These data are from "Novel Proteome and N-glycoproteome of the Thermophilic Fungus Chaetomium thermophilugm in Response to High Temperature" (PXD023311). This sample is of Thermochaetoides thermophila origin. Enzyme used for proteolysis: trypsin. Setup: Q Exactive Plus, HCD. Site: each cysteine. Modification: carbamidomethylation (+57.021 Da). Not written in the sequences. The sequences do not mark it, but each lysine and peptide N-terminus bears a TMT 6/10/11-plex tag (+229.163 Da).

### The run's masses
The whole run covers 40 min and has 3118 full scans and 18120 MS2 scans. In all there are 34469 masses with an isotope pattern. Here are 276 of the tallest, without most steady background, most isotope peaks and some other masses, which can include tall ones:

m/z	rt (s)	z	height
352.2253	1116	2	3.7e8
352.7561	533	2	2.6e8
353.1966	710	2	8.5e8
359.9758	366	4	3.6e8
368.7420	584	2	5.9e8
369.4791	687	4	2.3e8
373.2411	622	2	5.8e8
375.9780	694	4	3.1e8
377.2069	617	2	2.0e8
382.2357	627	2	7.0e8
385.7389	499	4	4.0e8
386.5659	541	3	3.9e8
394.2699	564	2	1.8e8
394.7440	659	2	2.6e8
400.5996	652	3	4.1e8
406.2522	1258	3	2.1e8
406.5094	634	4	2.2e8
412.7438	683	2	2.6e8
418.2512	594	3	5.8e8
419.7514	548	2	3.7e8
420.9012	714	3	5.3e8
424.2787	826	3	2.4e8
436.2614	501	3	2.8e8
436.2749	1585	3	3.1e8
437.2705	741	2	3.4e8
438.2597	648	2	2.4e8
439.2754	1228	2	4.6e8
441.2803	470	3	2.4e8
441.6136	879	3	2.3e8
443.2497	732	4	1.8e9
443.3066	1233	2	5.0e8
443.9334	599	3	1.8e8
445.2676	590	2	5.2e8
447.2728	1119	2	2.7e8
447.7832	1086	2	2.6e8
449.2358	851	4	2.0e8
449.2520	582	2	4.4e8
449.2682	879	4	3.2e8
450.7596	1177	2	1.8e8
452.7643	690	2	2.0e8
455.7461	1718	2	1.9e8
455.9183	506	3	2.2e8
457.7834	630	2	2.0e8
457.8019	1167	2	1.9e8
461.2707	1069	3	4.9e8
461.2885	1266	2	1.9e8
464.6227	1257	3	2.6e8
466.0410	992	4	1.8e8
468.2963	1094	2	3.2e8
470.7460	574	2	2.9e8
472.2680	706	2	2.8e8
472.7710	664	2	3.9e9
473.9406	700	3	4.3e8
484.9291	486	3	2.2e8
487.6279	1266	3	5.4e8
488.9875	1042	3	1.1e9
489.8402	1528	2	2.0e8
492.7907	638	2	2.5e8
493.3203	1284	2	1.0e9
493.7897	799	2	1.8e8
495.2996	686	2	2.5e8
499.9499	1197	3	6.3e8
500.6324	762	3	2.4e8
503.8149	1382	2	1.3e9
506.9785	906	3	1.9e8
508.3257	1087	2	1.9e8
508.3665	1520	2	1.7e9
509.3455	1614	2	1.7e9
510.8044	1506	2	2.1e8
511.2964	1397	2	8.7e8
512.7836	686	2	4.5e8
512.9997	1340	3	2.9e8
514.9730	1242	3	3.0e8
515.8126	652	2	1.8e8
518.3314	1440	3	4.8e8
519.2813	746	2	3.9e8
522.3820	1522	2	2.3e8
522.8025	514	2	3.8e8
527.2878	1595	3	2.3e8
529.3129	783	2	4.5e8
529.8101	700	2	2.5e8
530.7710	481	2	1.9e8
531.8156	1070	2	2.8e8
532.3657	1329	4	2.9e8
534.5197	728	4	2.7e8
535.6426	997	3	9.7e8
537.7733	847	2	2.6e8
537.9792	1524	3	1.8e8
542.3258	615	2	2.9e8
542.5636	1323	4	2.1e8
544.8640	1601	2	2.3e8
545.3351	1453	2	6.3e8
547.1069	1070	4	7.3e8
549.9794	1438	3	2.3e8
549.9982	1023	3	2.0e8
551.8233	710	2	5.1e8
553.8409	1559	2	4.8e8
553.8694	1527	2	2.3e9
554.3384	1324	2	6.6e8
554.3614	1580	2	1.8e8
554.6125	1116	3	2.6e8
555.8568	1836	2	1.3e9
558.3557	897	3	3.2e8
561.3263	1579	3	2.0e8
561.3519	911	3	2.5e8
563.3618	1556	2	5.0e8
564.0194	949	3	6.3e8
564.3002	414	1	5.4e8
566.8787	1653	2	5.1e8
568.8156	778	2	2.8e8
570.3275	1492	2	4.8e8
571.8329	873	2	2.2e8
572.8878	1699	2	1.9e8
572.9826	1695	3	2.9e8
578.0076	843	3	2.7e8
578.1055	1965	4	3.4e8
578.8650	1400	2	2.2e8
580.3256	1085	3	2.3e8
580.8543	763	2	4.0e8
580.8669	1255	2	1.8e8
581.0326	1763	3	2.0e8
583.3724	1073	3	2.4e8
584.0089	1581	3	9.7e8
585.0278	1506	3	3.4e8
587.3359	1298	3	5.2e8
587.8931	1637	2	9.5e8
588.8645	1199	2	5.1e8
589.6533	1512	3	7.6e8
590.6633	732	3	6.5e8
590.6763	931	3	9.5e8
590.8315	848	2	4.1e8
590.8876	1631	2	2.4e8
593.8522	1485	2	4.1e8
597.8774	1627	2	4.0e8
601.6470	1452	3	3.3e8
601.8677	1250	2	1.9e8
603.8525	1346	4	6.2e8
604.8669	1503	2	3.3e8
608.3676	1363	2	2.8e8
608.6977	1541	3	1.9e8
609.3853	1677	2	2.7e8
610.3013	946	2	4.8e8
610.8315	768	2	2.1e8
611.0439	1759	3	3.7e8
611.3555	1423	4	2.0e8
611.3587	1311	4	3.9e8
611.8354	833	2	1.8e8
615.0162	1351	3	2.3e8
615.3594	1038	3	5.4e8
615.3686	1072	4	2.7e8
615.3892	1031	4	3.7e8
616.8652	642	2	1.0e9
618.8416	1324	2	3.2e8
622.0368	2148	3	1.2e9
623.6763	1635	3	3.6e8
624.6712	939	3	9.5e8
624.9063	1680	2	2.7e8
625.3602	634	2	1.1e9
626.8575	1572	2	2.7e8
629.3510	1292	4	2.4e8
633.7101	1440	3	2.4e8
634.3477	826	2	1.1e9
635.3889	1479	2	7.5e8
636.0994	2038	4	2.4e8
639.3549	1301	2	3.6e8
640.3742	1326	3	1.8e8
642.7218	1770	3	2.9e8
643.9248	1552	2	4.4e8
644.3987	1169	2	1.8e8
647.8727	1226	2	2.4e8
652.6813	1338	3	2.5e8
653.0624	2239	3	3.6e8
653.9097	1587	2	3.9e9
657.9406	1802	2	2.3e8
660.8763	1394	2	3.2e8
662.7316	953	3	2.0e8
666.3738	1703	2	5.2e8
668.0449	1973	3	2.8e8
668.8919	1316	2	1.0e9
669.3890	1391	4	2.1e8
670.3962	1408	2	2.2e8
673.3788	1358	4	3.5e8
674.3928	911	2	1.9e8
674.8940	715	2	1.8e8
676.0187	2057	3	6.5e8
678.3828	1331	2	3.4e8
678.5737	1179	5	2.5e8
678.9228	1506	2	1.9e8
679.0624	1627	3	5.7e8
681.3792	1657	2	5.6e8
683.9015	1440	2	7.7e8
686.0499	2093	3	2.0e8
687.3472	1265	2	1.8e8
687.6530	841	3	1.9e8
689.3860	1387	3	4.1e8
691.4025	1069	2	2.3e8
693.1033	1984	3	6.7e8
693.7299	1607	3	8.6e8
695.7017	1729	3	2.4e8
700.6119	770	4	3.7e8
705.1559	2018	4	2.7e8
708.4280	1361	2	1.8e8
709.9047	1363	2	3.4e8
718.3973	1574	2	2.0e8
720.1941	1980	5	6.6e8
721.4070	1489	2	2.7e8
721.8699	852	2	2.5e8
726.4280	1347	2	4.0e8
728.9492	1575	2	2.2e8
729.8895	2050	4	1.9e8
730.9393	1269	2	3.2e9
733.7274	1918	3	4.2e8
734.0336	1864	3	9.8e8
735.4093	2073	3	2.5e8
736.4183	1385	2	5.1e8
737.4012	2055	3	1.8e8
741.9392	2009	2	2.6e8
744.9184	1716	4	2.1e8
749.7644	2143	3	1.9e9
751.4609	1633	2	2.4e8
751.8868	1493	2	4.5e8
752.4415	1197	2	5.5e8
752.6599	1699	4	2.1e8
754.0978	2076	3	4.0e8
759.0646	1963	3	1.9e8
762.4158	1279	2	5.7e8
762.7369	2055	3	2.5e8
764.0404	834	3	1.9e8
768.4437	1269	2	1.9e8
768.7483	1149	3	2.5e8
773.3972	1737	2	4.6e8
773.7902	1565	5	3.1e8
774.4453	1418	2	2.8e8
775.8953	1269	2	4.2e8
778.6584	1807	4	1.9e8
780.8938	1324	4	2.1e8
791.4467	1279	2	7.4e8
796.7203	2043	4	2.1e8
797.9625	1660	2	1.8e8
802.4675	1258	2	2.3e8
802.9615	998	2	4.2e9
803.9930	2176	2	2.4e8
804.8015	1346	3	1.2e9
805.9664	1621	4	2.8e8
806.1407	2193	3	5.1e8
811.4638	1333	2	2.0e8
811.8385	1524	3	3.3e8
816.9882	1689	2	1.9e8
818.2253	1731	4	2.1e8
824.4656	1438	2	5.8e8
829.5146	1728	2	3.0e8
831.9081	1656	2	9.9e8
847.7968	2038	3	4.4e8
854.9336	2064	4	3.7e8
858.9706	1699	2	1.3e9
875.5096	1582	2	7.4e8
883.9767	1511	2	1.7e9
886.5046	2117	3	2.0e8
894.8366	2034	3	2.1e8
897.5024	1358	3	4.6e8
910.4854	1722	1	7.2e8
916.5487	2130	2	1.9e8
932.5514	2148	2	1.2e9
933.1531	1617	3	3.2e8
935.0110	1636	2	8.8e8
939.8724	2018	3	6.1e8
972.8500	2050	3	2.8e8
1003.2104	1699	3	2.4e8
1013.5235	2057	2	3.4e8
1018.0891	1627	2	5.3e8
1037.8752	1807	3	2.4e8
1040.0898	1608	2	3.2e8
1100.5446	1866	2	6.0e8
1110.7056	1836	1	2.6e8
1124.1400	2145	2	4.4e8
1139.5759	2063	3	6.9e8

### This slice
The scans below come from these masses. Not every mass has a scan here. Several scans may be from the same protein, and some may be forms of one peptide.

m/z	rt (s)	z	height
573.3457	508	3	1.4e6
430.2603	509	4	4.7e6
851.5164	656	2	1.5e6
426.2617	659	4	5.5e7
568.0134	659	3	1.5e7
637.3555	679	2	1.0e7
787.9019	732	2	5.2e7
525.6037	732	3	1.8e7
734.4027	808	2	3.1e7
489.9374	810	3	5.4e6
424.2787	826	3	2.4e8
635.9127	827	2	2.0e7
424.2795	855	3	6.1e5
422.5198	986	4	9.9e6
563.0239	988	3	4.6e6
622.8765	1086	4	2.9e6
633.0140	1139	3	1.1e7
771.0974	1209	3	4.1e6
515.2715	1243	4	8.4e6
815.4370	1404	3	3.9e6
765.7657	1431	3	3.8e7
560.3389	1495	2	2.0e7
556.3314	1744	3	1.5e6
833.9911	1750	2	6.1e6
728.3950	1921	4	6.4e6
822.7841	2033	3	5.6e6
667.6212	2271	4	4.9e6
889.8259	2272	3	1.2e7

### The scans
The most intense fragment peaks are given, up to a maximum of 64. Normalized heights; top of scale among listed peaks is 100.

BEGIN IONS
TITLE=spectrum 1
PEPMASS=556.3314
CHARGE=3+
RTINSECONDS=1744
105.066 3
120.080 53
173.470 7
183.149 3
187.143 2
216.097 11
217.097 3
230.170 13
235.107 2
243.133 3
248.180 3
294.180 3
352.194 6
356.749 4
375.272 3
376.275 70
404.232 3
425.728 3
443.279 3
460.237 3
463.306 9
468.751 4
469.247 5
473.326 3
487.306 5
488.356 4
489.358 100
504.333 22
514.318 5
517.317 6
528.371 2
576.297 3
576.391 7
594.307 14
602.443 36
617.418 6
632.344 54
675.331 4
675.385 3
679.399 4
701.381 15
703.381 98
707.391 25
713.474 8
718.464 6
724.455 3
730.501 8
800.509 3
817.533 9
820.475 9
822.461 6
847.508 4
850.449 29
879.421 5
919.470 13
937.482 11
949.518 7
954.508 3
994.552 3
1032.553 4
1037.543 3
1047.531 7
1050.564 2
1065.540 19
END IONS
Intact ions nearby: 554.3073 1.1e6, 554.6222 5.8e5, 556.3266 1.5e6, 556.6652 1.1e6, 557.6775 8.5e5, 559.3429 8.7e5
Candidate: SSIDAFSQIIK
Match confidence: confident
What each peak is:
376.28  y1
489.36  y2
602.44  y3
730.50  y4
817.53  y5
404.23  b2
517.32  b3
632.34  b4
703.38  b5
850.45  b6
937.48  b7
1065.54  b8
713.47  y4-NH3
800.51  y5-NH3
919.47  b7-H2O
1047.53  b8-H2O
675.39  a5
1037.54  a8
216.10  SQ internal
217.10  FS-H2O internal
235.11  FS internal
120.08  immonium F
230.17  intact tag

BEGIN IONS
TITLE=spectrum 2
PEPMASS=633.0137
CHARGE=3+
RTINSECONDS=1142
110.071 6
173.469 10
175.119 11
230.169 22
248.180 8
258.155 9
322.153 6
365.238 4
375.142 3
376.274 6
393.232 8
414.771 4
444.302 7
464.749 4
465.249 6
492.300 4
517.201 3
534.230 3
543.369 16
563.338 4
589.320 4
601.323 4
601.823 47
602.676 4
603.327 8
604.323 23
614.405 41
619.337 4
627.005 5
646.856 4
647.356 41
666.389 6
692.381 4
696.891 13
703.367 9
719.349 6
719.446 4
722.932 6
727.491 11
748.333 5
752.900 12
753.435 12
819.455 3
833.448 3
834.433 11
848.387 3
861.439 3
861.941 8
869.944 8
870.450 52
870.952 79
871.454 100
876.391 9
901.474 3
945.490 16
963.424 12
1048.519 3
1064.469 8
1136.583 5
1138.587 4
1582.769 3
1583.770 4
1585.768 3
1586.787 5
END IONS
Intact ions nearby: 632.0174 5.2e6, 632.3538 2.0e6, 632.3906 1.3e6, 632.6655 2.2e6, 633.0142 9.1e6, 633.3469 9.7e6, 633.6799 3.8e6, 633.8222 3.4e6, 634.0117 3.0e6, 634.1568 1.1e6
Candidate: YVAEKEDVLCGR
Match confidence: confident
What each peak is:
175.12  y1
604.32  y5
719.35  y6
848.39  y7
603.33  y8^2+
703.37  y10^2+
752.90  y11^2+
393.23  b1
492.30  b2
563.34  b3
692.38  b4
647.36  b7^2+
696.89  b8^2+
753.44  b9^2+
833.45  b10^2+
375.14  y3-NH3
365.24  a1
627.01  p-H2O^3+
230.17  intact tag

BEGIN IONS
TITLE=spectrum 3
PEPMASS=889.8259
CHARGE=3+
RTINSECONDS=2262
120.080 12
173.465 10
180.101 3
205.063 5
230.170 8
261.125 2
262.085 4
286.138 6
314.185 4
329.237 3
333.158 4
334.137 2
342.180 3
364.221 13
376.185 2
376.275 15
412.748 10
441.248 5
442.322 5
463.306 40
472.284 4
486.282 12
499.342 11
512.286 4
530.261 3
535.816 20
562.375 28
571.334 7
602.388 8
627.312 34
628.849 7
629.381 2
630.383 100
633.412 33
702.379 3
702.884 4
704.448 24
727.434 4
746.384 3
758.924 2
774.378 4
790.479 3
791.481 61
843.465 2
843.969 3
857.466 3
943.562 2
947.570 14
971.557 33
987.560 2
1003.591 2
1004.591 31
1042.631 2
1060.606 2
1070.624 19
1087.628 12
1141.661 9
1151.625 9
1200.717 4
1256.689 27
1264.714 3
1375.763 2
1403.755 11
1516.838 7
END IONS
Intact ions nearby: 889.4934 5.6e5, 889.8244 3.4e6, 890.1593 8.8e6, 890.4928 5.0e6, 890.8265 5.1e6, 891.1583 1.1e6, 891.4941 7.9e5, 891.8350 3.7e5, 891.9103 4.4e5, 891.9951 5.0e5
Candidate: VLGMPPFVADFLM(+15.99)GGVSAAVSK
Match confidence: confident
What each peak is:
376.28  y1
463.31  y2
562.38  y3
633.41  y4
704.45  y5
791.48  y6
947.57  y8
1004.59  y9
1151.63  y10
1264.71  y11
329.24  b1
442.32  b2
499.34  b3
630.38  b4
727.43  b5
971.56  b7
1070.62  b8
1141.66  b9
1256.69  b10
1403.76  b11
1516.84  b12
987.56  y9-NH3
1087.63  y10-CH4SO
1200.72  y11-CH4SO
602.39  a4
943.56  a7
1042.63  a8
1375.76  a11
205.06  M(+15.99)G internal
261.13  LM(+15.99) internal
262.09  M(+15.99)GG internal
286.14  VAD internal
334.14  ADF internal
342.18  PPF internal
376.19  DFL internal
441.25  PPFV internal
512.29  PPFVA internal
530.26  PFVAD internal
627.31  PPFVAD internal
120.08  immonium F
230.17  intact tag

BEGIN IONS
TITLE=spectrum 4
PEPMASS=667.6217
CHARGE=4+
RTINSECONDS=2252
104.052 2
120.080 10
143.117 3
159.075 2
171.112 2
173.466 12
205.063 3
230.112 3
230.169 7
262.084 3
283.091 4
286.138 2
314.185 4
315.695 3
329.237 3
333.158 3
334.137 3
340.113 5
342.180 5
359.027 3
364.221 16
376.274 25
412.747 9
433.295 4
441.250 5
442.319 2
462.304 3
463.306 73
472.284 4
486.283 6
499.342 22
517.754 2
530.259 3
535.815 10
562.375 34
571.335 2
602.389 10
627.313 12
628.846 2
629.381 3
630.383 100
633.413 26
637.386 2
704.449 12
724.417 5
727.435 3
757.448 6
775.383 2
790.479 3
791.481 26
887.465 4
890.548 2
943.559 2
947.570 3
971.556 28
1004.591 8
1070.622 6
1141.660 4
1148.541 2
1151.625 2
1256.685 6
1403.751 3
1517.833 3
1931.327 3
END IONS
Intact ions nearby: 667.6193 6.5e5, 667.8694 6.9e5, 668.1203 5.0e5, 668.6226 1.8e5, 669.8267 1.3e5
The same neutral mass as scan 3, at another charge and at about the same time. Recurring here: scan 3's y2, y3, y4, y5, y6, y8, y9 and y10.
Candidate: VLGMPPFVADFLM(+15.99)GGVSAAVSK
Match confidence: confident
What each peak is:
376.27  y1
463.31  y2
562.38  y3
633.41  y4
704.45  y5
791.48  y6
890.55  y7
947.57  y8
1004.59  y9
1151.63  y10
329.24  b1
442.32  b2
499.34  b3
630.38  b4
727.44  b5
971.56  b7
1070.62  b8
1141.66  b9
1256.69  b10
1403.75  b11
602.39  a4
943.56  a7
143.12  LG-CO internal
159.08  SA internal
171.11  LG internal
205.06  M(+15.99)G internal
230.11  SAA internal
262.08  M(+15.99)GG internal
286.14  VAD internal
334.14  ADF internal
342.18  PPF internal
441.25  PPFV internal
530.26  PFVAD internal
627.31  PPFVAD internal
104.05  immonium M
120.08  immonium F
230.17  intact tag

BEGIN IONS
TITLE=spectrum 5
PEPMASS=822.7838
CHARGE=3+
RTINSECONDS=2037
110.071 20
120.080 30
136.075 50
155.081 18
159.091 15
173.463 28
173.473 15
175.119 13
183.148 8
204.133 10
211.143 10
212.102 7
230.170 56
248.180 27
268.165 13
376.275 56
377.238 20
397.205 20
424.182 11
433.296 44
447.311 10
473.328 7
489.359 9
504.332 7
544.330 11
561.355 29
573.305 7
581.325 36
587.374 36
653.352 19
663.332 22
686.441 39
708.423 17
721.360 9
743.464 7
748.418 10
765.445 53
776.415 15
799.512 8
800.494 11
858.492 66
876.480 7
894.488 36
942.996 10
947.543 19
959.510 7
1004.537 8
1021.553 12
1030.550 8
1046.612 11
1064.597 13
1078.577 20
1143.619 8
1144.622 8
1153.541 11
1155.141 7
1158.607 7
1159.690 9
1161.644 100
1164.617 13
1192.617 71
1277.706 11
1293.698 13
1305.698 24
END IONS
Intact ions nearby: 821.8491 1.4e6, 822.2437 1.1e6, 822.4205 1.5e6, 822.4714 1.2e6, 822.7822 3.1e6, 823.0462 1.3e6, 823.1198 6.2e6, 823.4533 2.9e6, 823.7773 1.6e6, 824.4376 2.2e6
Candidate: FPIVGDYGNLPGLEGFQGK
Match confidence: confident
What each peak is:
376.28  y1
433.30  y2
561.36  y3
708.42  y4
765.45  y5
894.49  y6
1064.60  y8
1161.64  y9
581.33  y9^2+
377.24  b1
587.37  b3
686.44  b4
743.46  b5
858.49  b6
1021.55  b7
1078.58  b8
1192.62  b9
1305.70  b10
544.33  y3-NH3
748.42  y5-NH3
876.48  y6-H2O
1144.62  y9-NH3
1164.62  a9
1277.71  a10
155.08  PG internal
183.15  PI-CO internal
211.14  PI internal
268.17  LPG internal
397.21  PGLE internal
120.08  immonium F
136.08  immonium Y
230.17  intact tag

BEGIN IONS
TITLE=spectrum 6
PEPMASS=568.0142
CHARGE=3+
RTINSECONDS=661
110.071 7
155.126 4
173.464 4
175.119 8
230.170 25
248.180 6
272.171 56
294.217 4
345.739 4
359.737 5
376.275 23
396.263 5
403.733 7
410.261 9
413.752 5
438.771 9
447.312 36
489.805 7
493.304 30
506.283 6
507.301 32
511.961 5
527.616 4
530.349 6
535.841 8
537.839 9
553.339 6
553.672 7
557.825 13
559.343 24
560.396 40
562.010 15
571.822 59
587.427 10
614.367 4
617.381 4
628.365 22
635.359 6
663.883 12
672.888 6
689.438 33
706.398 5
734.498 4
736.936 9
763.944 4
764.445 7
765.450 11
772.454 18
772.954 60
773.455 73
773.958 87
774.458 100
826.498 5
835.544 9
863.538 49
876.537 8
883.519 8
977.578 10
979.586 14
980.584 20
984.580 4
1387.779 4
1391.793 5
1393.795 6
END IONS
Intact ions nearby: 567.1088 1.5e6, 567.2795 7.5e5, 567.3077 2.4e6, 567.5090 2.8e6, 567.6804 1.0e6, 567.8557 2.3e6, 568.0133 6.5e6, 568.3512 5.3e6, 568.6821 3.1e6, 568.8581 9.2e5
Candidate: KMTGHELAK
Match confidence: confident
What each peak is:
376.28  y1
447.31  y2
560.40  y3
689.44  y4
826.50  y5
413.75  y5^2+
883.52  y6
587.43  b1
294.22  b1^2+
359.74  b2^2+
410.26  b3^2+
876.54  b4
438.77  b4^2+
507.30  b5^2+
571.82  b6^2+
628.37  b7^2+
663.88  b8^2+
562.01  p-H2O^3+
110.07  immonium H
230.17  intact tag

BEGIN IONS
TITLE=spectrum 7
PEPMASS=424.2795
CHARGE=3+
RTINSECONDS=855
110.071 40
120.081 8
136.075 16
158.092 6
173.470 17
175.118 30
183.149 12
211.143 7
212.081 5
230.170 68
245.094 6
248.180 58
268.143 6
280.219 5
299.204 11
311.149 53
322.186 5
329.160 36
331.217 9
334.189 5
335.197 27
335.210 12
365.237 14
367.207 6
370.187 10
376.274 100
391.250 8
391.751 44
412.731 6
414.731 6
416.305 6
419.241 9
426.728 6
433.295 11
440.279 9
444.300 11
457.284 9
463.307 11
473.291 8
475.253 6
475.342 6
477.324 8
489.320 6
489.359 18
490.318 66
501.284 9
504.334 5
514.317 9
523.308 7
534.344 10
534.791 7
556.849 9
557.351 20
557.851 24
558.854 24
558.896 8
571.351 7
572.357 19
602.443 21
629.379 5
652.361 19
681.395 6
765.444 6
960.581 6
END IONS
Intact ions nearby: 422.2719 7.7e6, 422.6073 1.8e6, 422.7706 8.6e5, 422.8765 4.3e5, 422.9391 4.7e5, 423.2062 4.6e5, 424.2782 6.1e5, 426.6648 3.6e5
Candidate: ARPDLIK
Match confidence: probable
What each peak is:
376.27  y1
489.36  y2
602.44  y3
335.20  b4^2+
440.28  b2-NH3
652.36  b4-NH3
765.44  b5-NH3
230.17  intact tag

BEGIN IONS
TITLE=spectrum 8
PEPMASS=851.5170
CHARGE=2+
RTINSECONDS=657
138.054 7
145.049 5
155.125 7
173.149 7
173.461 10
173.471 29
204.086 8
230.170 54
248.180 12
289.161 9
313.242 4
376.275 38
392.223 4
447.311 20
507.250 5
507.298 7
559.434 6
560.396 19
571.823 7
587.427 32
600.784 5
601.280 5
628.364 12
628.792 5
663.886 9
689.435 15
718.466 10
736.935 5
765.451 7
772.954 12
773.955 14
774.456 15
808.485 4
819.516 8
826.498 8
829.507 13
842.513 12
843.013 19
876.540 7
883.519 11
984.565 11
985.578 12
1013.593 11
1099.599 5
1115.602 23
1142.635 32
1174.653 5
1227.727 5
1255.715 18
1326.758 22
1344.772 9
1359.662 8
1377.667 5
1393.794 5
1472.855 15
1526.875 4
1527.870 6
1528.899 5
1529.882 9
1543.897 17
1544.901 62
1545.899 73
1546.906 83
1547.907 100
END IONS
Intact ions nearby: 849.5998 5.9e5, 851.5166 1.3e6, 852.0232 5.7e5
Same neutral mass as scan 6, in a different charge state and at about the same time. Shared peaks include scan 6's b7^2+, b8^2+, y1, y2, y3, y4, y5 and y6.
Candidate: KMTGHELAK
Match confidence: confident
What each peak is:
376.28  y1
447.31  y2
560.40  y3
689.44  y4
826.50  y5
883.52  y6
984.57  y7
1115.60  y8
587.43  b1
718.47  b2
819.52  b3
876.54  b4
1013.59  b5
507.30  b5^2+
1142.64  b6
571.82  b6^2+
1255.72  b7
628.36  b7^2+
1326.76  b8
663.89  b8^2+
808.49  y5-H2O
559.43  a1
1227.73  a7
842.51  p-H2O^2+
230.17  intact tag
843.01  p-H2O^2+ isotope

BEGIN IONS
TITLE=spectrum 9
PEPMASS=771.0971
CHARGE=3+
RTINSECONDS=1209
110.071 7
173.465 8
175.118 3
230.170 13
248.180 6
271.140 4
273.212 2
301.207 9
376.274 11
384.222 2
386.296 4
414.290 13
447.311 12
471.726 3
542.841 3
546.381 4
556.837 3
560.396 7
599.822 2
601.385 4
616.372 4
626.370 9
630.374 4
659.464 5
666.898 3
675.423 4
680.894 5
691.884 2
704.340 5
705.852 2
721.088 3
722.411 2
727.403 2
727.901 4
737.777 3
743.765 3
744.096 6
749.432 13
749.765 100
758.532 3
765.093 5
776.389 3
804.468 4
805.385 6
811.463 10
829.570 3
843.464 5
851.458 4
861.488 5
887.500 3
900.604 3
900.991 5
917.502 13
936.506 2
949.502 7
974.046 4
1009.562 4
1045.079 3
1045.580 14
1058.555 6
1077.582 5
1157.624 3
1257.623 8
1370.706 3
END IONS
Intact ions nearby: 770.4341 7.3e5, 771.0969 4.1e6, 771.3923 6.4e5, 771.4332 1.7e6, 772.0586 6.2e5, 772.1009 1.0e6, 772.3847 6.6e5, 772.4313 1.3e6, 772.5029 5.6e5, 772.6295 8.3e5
Candidate: AIPDKEFTM(+15.99)EEVAK
Match confidence: confident
What each peak is:
376.27  y1
447.31  y2
546.38  y3
675.42  y4
804.47  y5
843.46  y10^2+
949.50  y12^2+
301.21  b1
414.29  b2
626.37  b4
556.84  b6^2+
630.37  b7^2+
680.89  b8^2+
887.50  y6-CH4SO
811.46  y10-CH4SO^2+
917.50  y12-CH4SO^2+
273.21  a1
386.30  a2
749.77  p-CH4SO^3+
765.09  p-H2O^3+
230.17  intact tag

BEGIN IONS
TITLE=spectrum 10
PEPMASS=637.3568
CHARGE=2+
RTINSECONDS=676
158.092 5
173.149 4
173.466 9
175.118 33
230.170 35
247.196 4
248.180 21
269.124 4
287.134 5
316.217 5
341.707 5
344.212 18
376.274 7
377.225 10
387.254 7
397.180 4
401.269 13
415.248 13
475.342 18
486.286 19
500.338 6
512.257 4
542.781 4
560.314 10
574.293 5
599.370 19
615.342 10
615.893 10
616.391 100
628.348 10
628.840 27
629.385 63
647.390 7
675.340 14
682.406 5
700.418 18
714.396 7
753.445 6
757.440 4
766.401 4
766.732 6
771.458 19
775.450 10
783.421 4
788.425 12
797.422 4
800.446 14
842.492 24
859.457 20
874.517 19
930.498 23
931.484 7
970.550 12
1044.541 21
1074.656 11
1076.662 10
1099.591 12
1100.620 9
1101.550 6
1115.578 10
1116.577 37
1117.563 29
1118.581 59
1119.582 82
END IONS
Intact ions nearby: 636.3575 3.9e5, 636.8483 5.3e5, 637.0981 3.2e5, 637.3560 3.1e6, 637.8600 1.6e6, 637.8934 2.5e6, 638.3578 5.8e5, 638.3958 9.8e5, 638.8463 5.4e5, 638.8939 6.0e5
Candidate: NAALTAAQER
Match confidence: confident
What each peak is:
175.12  y1
574.29  y5
675.34  y6
788.43  y7
859.46  y8
930.50  y9
344.21  b1
415.25  b2
486.29  b3
599.37  b4
700.42  b5
771.46  b6
842.49  b7
970.55  b8
1099.59  b9
158.09  y1-NH3
287.13  y2-NH3
682.41  b5-H2O
753.45  b6-H2O
316.22  a1
387.25  a2
628.35  p-H2O^2+
628.84  p-NH3^2+
230.17  intact tag

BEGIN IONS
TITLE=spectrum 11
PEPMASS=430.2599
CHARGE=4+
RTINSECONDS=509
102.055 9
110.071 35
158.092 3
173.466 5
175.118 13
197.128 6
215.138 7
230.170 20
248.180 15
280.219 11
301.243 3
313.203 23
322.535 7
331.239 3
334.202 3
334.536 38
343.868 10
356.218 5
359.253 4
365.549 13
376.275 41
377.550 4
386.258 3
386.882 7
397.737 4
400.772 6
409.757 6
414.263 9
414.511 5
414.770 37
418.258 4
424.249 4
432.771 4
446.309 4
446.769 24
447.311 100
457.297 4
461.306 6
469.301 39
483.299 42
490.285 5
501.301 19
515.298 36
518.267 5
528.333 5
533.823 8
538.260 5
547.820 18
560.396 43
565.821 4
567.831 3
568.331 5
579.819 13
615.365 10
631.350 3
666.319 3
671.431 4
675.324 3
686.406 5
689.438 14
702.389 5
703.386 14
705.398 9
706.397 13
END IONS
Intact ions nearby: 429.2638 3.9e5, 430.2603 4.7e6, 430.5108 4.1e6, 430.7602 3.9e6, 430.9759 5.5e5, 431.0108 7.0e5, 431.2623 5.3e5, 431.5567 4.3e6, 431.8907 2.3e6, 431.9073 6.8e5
Compared with scan 6, the neutral mass is about 15.99 Da heavier. Shared peaks include scan 6's y1, y2, y3 and y4. Shifted by that mass, divided by the ion's charge: scan 6's b3^2+ to 418.26, b4^2+ to 446.77, b5^2+ to 515.30, b6^2+ to 579.82.
Candidate: KM(+15.99)TGHELAK
Match confidence: confident
What each peak is:
376.28  y1
447.31  y2
560.40  y3
689.44  y4
418.26  b3^2+
446.77  b4^2+
515.30  b5^2+
343.87  b5^3+
579.82  b6^2+
386.88  b6^3+
671.43  y4-H2O
414.26  p-CH4SO^4+
102.06  immonium E
110.07  immonium H
230.17  intact tag
414.51  p-CH4SO^4+ isotope

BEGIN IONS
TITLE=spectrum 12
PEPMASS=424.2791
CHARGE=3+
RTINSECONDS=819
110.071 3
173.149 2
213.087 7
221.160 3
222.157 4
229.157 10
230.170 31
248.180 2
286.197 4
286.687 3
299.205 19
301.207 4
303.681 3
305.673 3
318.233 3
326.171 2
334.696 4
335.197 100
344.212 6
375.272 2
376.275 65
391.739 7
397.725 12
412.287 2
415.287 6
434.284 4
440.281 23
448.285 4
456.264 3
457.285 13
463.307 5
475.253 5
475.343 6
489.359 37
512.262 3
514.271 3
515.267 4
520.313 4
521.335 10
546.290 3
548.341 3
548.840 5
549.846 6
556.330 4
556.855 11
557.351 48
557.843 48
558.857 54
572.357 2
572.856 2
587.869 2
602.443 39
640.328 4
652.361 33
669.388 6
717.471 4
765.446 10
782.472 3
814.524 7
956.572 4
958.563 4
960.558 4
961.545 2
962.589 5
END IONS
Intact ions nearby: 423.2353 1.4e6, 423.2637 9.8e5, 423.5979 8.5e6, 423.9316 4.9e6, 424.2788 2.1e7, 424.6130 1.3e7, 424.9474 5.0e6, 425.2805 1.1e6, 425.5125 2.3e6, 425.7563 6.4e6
The same precursor as scan 7. Shared peaks include that scan's b4^2+, y1, y2 and y3.
Candidate: ARPDLIK
Match confidence: confident
What each peak is:
376.28  y1
489.36  y2
602.44  y3
717.47  y4
814.52  y5
301.21  b1
229.16  b2^2+
669.39  b4
335.20  b4^2+
782.47  b5
391.74  b5^2+
448.29  b6^2+
440.28  b2-NH3
652.36  b4-NH3
765.45  b5-NH3
213.09  PD internal
326.17  PDL internal
230.17  intact tag

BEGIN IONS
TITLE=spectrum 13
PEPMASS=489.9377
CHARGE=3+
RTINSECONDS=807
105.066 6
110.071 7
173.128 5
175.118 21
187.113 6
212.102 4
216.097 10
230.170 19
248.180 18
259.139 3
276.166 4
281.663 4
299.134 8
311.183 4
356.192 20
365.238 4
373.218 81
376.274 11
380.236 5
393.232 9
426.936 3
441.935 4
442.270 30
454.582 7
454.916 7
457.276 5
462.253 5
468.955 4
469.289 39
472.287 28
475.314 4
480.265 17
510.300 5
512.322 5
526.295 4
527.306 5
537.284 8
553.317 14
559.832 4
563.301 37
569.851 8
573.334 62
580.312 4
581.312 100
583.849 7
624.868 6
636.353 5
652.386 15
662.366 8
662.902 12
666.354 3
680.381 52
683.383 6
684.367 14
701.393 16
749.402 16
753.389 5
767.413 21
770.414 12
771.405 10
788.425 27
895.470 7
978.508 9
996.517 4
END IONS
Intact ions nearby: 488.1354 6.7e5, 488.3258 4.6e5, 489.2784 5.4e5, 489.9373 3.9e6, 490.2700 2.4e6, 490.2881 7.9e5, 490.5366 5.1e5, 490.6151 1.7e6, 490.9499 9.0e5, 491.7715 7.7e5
Candidate: YSTVSQTVPTR
Match confidence: confident
What each peak is:
175.12  y1
276.17  y2
373.22  y3
187.11  y3^2+
472.29  y4
573.33  y5
701.39  y6
788.43  y7
393.23  b1
480.27  b2
581.31  b3
680.38  b4
767.41  b5
895.47  b6
996.52  b7
259.14  y2-NH3
356.19  y3-NH3
683.38  y6-H2O
684.37  y6-NH3
770.41  y7-H2O
771.41  y7-NH3
462.25  b2-H2O
563.30  b3-H2O
662.37  b4-H2O
749.40  b5-H2O
978.51  b7-H2O
365.24  a1
553.32  a3
652.39  a4
216.10  SQ internal
230.17  intact tag

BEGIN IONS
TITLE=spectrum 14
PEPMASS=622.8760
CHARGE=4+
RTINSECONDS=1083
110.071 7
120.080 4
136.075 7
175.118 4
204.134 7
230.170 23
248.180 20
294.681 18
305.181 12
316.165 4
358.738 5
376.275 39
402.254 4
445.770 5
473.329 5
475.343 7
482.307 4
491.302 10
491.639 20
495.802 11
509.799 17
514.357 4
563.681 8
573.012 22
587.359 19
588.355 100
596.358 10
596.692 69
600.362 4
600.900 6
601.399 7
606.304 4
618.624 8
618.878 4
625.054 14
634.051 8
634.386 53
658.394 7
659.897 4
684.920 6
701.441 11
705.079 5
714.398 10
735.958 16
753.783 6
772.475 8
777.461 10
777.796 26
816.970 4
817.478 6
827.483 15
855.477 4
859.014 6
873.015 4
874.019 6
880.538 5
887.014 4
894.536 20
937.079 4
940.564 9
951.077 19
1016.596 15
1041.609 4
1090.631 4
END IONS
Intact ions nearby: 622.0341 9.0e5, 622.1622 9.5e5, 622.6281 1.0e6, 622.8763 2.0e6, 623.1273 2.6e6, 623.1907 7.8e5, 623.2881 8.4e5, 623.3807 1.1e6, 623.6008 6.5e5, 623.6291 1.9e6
Candidate: KESSQPKPFAIPDK
Match confidence: confident
What each peak is:
376.28  y1
491.30  y2
588.36  y3
294.68  y3^2+
701.44  y4
772.48  y5
1016.60  y7
735.96  y9^2+
887.01  y12^2+
358.74  b2^2+
402.25  b3^2+
445.77  b4^2+
509.80  b5^2+
491.64  b7^3+
859.01  b9^2+
573.01  b9^3+
894.54  b10^2+
596.69  b10^3+
951.08  b11^2+
634.39  b11^3+
705.08  b13^3+
618.62  p-NH3^4+
316.17  PFA internal
120.08  immonium F
230.17  intact tag
618.88  p-NH3^4+ isotope

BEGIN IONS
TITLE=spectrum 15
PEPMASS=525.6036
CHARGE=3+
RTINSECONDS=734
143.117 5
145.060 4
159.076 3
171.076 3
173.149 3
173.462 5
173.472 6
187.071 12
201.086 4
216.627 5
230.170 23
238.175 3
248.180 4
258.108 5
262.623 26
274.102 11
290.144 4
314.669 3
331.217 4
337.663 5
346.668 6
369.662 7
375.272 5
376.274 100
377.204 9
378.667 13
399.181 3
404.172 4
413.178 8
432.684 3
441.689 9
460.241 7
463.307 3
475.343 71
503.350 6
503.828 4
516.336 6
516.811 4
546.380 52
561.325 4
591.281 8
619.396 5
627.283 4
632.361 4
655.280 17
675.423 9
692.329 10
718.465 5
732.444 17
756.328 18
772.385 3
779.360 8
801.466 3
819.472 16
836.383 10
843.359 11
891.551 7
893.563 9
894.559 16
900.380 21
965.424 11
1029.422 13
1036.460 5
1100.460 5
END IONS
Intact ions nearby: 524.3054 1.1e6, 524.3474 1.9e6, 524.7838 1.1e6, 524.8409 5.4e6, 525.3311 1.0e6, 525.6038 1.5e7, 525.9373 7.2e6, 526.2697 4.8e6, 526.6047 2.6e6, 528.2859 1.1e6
Candidate: M(+15.99)M(+15.99)MTSGEAVK
Match confidence: probable
Next best: M(+15.99)MM(+15.99)TSGEAVK - unlikely
Localization is not certain.
What each peak is under the best match:
376.27  y1
475.34  y2
238.18  y2^2+
546.38  y3
675.42  y4
732.44  y5
819.47  y6
377.20  b1
655.28  b3
756.33  b4
843.36  b5
900.38  b6
1029.42  b7
1100.46  b8
801.47  y6-H2O
460.24  b2-CH4SO
591.28  b3-CH4SO
692.33  b4-CH4SO
779.36  b5-CH4SO
836.38  b6-CH4SO
965.42  b7-CH4SO
1036.46  b8-CH4SO
627.28  a3
145.06  SG internal
159.08  GE-CO internal
187.07  GE internal
201.09  EA internal
258.11  GEA internal
274.10  SGE internal
230.17  intact tag

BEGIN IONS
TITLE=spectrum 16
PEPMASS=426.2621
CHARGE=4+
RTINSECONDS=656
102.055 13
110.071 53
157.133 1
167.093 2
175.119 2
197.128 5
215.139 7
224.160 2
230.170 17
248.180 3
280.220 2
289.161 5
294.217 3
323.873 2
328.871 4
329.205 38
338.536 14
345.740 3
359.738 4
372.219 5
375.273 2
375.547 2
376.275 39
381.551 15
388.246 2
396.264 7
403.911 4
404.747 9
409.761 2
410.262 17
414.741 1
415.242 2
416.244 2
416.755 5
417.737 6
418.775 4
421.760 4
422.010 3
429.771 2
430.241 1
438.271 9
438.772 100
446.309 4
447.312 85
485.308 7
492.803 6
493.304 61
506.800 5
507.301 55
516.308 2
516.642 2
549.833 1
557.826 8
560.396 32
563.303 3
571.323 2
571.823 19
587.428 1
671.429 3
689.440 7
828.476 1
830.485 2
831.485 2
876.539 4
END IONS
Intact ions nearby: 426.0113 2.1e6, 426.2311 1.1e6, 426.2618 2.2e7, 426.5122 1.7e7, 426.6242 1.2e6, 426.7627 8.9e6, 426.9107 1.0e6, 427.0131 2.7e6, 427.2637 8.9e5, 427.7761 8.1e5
The same neutral mass as scan 8, at another charge and at about the same time. Recurring here: scan 8's b1, b4, b5^2+, b6^2+, y1, y2, y3 and y4.
Candidate: KMTGHELAK
Match confidence: confident
What each peak is:
376.28  y1
447.31  y2
224.16  y2^2+
560.40  y3
689.44  y4
587.43  b1
294.22  b1^2+
359.74  b2^2+
410.26  b3^2+
876.54  b4
438.77  b4^2+
507.30  b5^2+
338.54  b5^3+
571.82  b6^2+
381.55  b6^3+
671.43  y4-H2O
404.75  y5-H2O^2+
429.77  b4-H2O^2+
421.76  p-H2O^4+
422.01  p-NH3^4+
102.06  immonium E
110.07  immonium H
230.17  intact tag

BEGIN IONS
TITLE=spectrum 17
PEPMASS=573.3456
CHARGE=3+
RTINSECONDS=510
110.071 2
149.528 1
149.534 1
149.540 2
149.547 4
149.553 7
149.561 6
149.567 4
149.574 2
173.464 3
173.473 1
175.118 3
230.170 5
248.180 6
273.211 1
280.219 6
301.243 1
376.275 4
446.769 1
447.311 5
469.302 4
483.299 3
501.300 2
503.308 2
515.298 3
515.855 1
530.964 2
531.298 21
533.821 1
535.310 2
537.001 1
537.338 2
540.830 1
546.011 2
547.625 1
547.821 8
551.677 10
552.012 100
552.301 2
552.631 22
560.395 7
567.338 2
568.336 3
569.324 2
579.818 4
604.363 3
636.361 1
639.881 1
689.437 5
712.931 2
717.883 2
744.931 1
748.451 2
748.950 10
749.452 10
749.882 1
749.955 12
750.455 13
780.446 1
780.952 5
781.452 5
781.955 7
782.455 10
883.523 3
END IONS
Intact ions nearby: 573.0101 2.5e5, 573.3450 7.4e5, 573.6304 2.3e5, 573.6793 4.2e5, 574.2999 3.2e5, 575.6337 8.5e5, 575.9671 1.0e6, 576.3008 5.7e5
Same neutral mass as scan 11, in a different charge state and at about the same time. Shared peaks include scan 11's b4^2+, b5^2+, b6^2+, y1, y2, y3 and y4.
Candidate: KM(+15.99)TGHELAK
Match confidence: probable
What each peak is:
376.28  y1
447.31  y2
560.40  y3
689.44  y4
883.52  y6
446.77  b4^2+
515.30  b5^2+
579.82  b6^2+
636.36  b7^2+
552.01  p-CH4SO^3+
567.34  p-H2O^3+
110.07  immonium H
230.17  intact tag

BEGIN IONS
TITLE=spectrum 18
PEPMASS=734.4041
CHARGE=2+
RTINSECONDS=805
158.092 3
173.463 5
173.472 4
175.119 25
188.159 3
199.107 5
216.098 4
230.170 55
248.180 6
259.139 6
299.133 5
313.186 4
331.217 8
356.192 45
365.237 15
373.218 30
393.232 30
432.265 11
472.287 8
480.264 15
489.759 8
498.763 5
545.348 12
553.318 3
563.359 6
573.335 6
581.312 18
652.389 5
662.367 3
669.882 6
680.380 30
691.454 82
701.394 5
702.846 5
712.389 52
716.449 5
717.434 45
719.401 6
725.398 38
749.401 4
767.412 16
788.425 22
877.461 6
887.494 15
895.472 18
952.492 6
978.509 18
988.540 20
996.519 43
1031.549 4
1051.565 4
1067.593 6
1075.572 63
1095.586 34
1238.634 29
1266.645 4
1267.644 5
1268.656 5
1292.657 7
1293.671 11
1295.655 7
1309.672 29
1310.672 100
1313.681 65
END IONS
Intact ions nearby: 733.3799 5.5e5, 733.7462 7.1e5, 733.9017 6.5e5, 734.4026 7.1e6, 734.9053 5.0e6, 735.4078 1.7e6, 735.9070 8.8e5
The same neutral mass as scan 13, in a different charge state and at about the same time. Recurring here: scan 13's b6, b7, y1, y3, y4, y5, y6 and y7.
Candidate: YSTVSQTVPTR
Match confidence: confident
What each peak is:
175.12  y1
373.22  y3
472.29  y4
573.34  y5
701.39  y6
788.43  y7
887.49  y8
988.54  y9
1075.57  y10
393.23  b1
480.26  b2
581.31  b3
680.38  b4
767.41  b5
895.47  b6
996.52  b7
1095.59  b8
158.09  y1-NH3
259.14  y2-NH3
356.19  y3-NH3
662.37  b4-H2O
749.40  b5-H2O
877.46  b6-H2O
978.51  b7-H2O
365.24  a1
553.32  a3
652.39  a4
1067.59  a8
725.40  p-H2O^2+
199.11  PT internal
216.10  SQ internal
230.17  intact tag

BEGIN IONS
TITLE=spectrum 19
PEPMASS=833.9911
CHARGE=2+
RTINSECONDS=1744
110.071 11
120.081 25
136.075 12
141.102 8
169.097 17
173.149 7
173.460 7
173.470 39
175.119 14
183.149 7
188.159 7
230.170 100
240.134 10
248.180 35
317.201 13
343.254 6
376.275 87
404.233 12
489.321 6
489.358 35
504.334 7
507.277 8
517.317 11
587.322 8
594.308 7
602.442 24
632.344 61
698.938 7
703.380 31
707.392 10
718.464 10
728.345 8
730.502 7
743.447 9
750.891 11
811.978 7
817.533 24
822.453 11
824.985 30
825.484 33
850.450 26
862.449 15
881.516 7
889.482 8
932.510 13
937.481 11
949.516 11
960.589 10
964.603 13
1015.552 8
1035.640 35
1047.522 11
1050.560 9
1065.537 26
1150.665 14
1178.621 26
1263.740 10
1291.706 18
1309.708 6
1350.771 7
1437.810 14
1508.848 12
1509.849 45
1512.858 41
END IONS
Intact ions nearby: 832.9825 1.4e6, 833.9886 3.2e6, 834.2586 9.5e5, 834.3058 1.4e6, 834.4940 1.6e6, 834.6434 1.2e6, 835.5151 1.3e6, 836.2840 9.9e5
Same neutral mass as scan 1, at another charge and at about the same time. The peaks in common include scan 1's b6, b7, b8, y1, y2, y3, y4 and y5.
Candidate: SSIDAFSQIIK
Match confidence: confident
What each peak is:
376.28  y1
489.36  y2
602.44  y3
730.50  y4
817.53  y5
964.60  y6
1035.64  y7
1150.67  y8
1263.74  y9
1350.77  y10
317.20  b1
404.23  b2
517.32  b3
632.34  b4
703.38  b5
850.45  b6
937.48  b7
1065.54  b8
1178.62  b9
1291.71  b10
1047.52  b8-H2O
489.32  a3
822.45  a6
824.99  p-H2O^2+
825.48  p-NH3^2+
120.08  immonium F
230.17  intact tag

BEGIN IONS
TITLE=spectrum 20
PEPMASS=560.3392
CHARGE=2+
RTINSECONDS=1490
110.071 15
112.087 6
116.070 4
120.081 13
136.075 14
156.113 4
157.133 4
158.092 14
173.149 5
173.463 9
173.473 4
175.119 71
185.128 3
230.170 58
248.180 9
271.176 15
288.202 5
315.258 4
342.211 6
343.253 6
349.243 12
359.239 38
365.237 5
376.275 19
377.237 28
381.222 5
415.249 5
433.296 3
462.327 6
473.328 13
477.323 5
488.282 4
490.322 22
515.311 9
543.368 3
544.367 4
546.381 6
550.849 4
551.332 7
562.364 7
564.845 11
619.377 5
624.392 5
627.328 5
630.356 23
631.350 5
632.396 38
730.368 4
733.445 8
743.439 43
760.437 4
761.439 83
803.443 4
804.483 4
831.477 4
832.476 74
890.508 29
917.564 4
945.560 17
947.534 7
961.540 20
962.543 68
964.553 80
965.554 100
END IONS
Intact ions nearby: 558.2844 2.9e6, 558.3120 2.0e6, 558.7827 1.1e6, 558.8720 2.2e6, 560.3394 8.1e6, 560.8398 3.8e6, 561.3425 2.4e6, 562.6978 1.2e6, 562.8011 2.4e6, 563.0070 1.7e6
Candidate: FLAAEALR
Match confidence: confident
What each peak is:
175.12  y1
288.20  y2
359.24  y3
488.28  y4
630.36  y6
743.44  y7
377.24  b1
490.32  b2
632.40  b4
761.44  b5
832.48  b6
945.56  b7
158.09  y1-NH3
271.18  y2-NH3
342.21  y3-NH3
349.24  a1
462.33  a2
733.45  a5
804.48  a6
917.56  a7
551.33  p-H2O^2+
157.13  LA-CO internal
185.13  LA internal
112.09  immonium R-NH3
120.08  immonium F
230.17  intact tag

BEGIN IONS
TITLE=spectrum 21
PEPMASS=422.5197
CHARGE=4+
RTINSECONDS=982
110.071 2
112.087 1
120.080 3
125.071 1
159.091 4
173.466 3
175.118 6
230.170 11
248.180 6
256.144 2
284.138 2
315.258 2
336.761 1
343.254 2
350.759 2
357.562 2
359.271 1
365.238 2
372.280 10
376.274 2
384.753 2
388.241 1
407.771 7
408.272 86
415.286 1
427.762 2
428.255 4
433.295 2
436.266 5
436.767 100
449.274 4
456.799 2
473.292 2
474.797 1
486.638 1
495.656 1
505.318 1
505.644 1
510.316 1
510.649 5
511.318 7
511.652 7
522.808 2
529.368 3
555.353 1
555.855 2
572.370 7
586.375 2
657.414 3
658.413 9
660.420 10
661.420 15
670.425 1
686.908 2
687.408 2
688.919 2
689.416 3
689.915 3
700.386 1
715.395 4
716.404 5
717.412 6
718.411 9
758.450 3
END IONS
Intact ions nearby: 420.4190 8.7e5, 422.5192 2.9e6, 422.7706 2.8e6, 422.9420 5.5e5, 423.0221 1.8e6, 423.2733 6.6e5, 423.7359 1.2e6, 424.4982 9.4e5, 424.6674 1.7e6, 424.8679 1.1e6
Candidate: IKDPWGKR
Match confidence: confident
What each peak is:
175.12  y1
388.24  y4^2+
436.77  y5^2+
343.25  b1
350.76  b2^2+
408.27  b3^2+
456.80  b4^2+
572.37  y3-NH3
758.45  y4-NH3
428.26  y5-NH3^2+
315.26  a1
256.14  PW-CO internal
284.14  PW internal
415.29  GK internal
473.29  KD internal
112.09  immonium R-NH3
159.09  immonium W
230.17  intact tag

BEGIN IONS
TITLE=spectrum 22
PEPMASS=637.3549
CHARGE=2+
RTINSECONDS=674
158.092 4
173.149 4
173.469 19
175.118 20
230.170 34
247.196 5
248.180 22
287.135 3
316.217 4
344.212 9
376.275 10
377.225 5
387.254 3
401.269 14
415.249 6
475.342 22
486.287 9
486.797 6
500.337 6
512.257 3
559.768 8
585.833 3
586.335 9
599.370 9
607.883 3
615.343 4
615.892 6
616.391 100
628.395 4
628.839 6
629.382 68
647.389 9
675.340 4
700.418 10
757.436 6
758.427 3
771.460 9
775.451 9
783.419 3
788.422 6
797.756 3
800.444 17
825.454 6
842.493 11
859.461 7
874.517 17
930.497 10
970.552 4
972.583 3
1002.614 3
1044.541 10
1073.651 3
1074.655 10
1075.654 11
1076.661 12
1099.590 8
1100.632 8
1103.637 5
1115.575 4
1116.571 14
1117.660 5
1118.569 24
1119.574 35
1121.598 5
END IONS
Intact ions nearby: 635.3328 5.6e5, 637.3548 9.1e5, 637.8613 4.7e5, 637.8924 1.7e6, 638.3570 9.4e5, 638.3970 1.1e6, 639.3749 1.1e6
The same precursor as scan 10 and at about the same time. The peaks in common include that scan's b7, b8, b9, y1, y6, y7, y8 and y9.
Candidate: NAALTAAQER
Match confidence: confident
What each peak is:
175.12  y1
675.34  y6
788.42  y7
859.46  y8
930.50  y9
344.21  b1
415.25  b2
486.29  b3
599.37  b4
700.42  b5
771.46  b6
842.49  b7
970.55  b8
1099.59  b9
158.09  y1-NH3
287.14  y2-NH3
316.22  a1
387.25  a2
628.84  p-NH3^2+
230.17  intact tag

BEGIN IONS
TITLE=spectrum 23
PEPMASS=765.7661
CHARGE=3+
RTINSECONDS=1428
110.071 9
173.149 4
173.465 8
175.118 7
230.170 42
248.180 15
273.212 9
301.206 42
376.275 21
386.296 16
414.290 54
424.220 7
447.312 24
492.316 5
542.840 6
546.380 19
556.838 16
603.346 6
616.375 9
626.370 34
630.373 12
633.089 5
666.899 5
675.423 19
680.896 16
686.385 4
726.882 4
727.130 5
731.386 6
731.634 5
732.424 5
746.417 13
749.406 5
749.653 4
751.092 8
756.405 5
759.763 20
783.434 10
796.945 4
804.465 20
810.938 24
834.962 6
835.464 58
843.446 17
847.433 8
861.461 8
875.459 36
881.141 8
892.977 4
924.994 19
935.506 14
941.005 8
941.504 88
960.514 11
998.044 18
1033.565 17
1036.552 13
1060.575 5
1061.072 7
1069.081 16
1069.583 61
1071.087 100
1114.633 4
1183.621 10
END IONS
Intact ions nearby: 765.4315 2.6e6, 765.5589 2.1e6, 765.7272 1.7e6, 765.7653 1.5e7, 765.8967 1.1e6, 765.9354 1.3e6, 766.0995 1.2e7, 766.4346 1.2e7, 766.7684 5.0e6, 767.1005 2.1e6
Compared with scan 9, the neutral mass is about 15.99 Da lighter. Recurring here: that scan's b6^2+, b7^2+, b8^2+, y1, y2, y3, y4 and y5. Moved by the same mass, divided by the ion's charge: that scan's y10^2+ to 835.46, y12^2+ to 941.50.
Candidate: AIPDKEFTMEEVAK
Match confidence: confident
What each peak is:
376.28  y1
447.31  y2
546.38  y3
675.42  y4
804.47  y5
935.51  y6
1036.55  y7
1183.62  y8
835.46  y10^2+
892.98  y11^2+
941.50  y12^2+
998.04  y13^2+
301.21  b1
414.29  b2
626.37  b4
492.32  b5^2+
556.84  b6^2+
630.37  b7^2+
680.90  b8^2+
746.42  b9^2+
810.94  b10^2+
875.46  b11^2+
924.99  b12^2+
960.51  b13^2+
273.21  a1
386.30  a2
759.76  p-H2O^3+
749.41  DKEF internal
230.17  intact tag

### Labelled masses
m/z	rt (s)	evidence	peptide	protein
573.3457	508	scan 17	KM(+15.99)TGHELAK	fumarate reductase (NADH) (G0SBV6)
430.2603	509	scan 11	KM(+15.99)TGHELAK	fumarate reductase (NADH) (G0SBV6)
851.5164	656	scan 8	KMTGHELAK	fumarate reductase (NADH) (G0SBV6)
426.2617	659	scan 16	KMTGHELAK	fumarate reductase (NADH) (G0SBV6)
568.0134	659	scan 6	KMTGHELAK	fumarate reductase (NADH) (G0SBV6)
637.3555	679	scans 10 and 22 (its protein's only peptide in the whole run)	NAALTAAQER	Pre-mRNA-splicing factor SYF2 (G0S5N3) (rests on one peptide)
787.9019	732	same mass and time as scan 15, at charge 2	M(+15.99)M(+15.99)MTSGEAVK (site uncertain)	ADP/ATP translocase (G0S1Y8)
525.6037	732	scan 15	M(+15.99)M(+15.99)MTSGEAVK (site uncertain)	ADP/ATP translocase (G0S1Y8)
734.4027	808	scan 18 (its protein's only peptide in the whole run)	YSTVSQTVPTR	Maintenance of telomere capping protein 1 (G0SI47) (rests on one peptide)
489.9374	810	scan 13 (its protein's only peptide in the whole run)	YSTVSQTVPTR	Maintenance of telomere capping protein 1 (G0SI47) (rests on one peptide)
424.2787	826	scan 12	ARPDLIK	fumarate reductase (NADH) (G0SBV6)
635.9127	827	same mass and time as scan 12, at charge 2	ARPDLIK	fumarate reductase (NADH) (G0SBV6)
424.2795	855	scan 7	ARPDLIK	fumarate reductase (NADH) (G0SBV6)
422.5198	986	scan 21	IKDPWGKR	fumarate reductase (NADH) (G0SBV6)
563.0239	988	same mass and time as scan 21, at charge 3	IKDPWGKR	fumarate reductase (NADH) (G0SBV6)
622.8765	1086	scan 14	KESSQPKPFAIPDK	fumarate reductase (NADH) (G0SBV6)
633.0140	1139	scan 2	YVAEKEDVLCGR	Isoleucine--tRNA ligase, mitochondrial (G0SHX4)
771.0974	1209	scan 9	AIPDKEFTM(+15.99)EEVAK	fumarate reductase (NADH) (G0SBV6)
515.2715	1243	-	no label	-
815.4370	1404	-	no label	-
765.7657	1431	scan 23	AIPDKEFTMEEVAK	fumarate reductase (NADH) (G0SBV6)
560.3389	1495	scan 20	FLAAEALR	fumarate reductase (NADH) (G0SBV6)
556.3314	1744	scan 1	SSIDAFSQIIK	ADP/ATP translocase (G0S1Y8)
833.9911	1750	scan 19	SSIDAFSQIIK	ADP/ATP translocase (G0S1Y8)
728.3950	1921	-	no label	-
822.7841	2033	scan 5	FPIVGDYGNLPGLEGFQGK	Isoleucine--tRNA ligase, mitochondrial (G0SHX4)
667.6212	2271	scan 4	VLGMPPFVADFLM(+15.99)GGVSAAVSK	ADP/ATP translocase (G0S1Y8)
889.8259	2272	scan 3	VLGMPPFVADFLM(+15.99)GGVSAAVSK	ADP/ATP translocase (G0S1Y8)

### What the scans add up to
- Scans 1, 3, 4, 15 and 19: 3 peptides of ADP/ATP translocase (CTHT_0015330, G0S1Y8, Chaetomium thermophilum). These scans cover residues 9-30, 248-257 and 260-270 of its 315 residues.
- Scans 2 and 5: 2 peptides of Isoleucine--tRNA ligase, mitochondrial (CTHT_0073700, G0SHX4, Chaetomium thermophilum). These scans cover residues 614-632 and 1354-1365 of its 1375 residues.
- Scans 6, 7, 8, 9, 11, 12, 14, 16, 17, 20, 21 and 23: 6 peptides of fumarate reductase (NADH) (CTHT_0054940, G0SBV6, Chaetomium thermophilum). These scans cover residues 81-87, 265-272, 338-346, 370-377 and 528-550 of its 624 residues.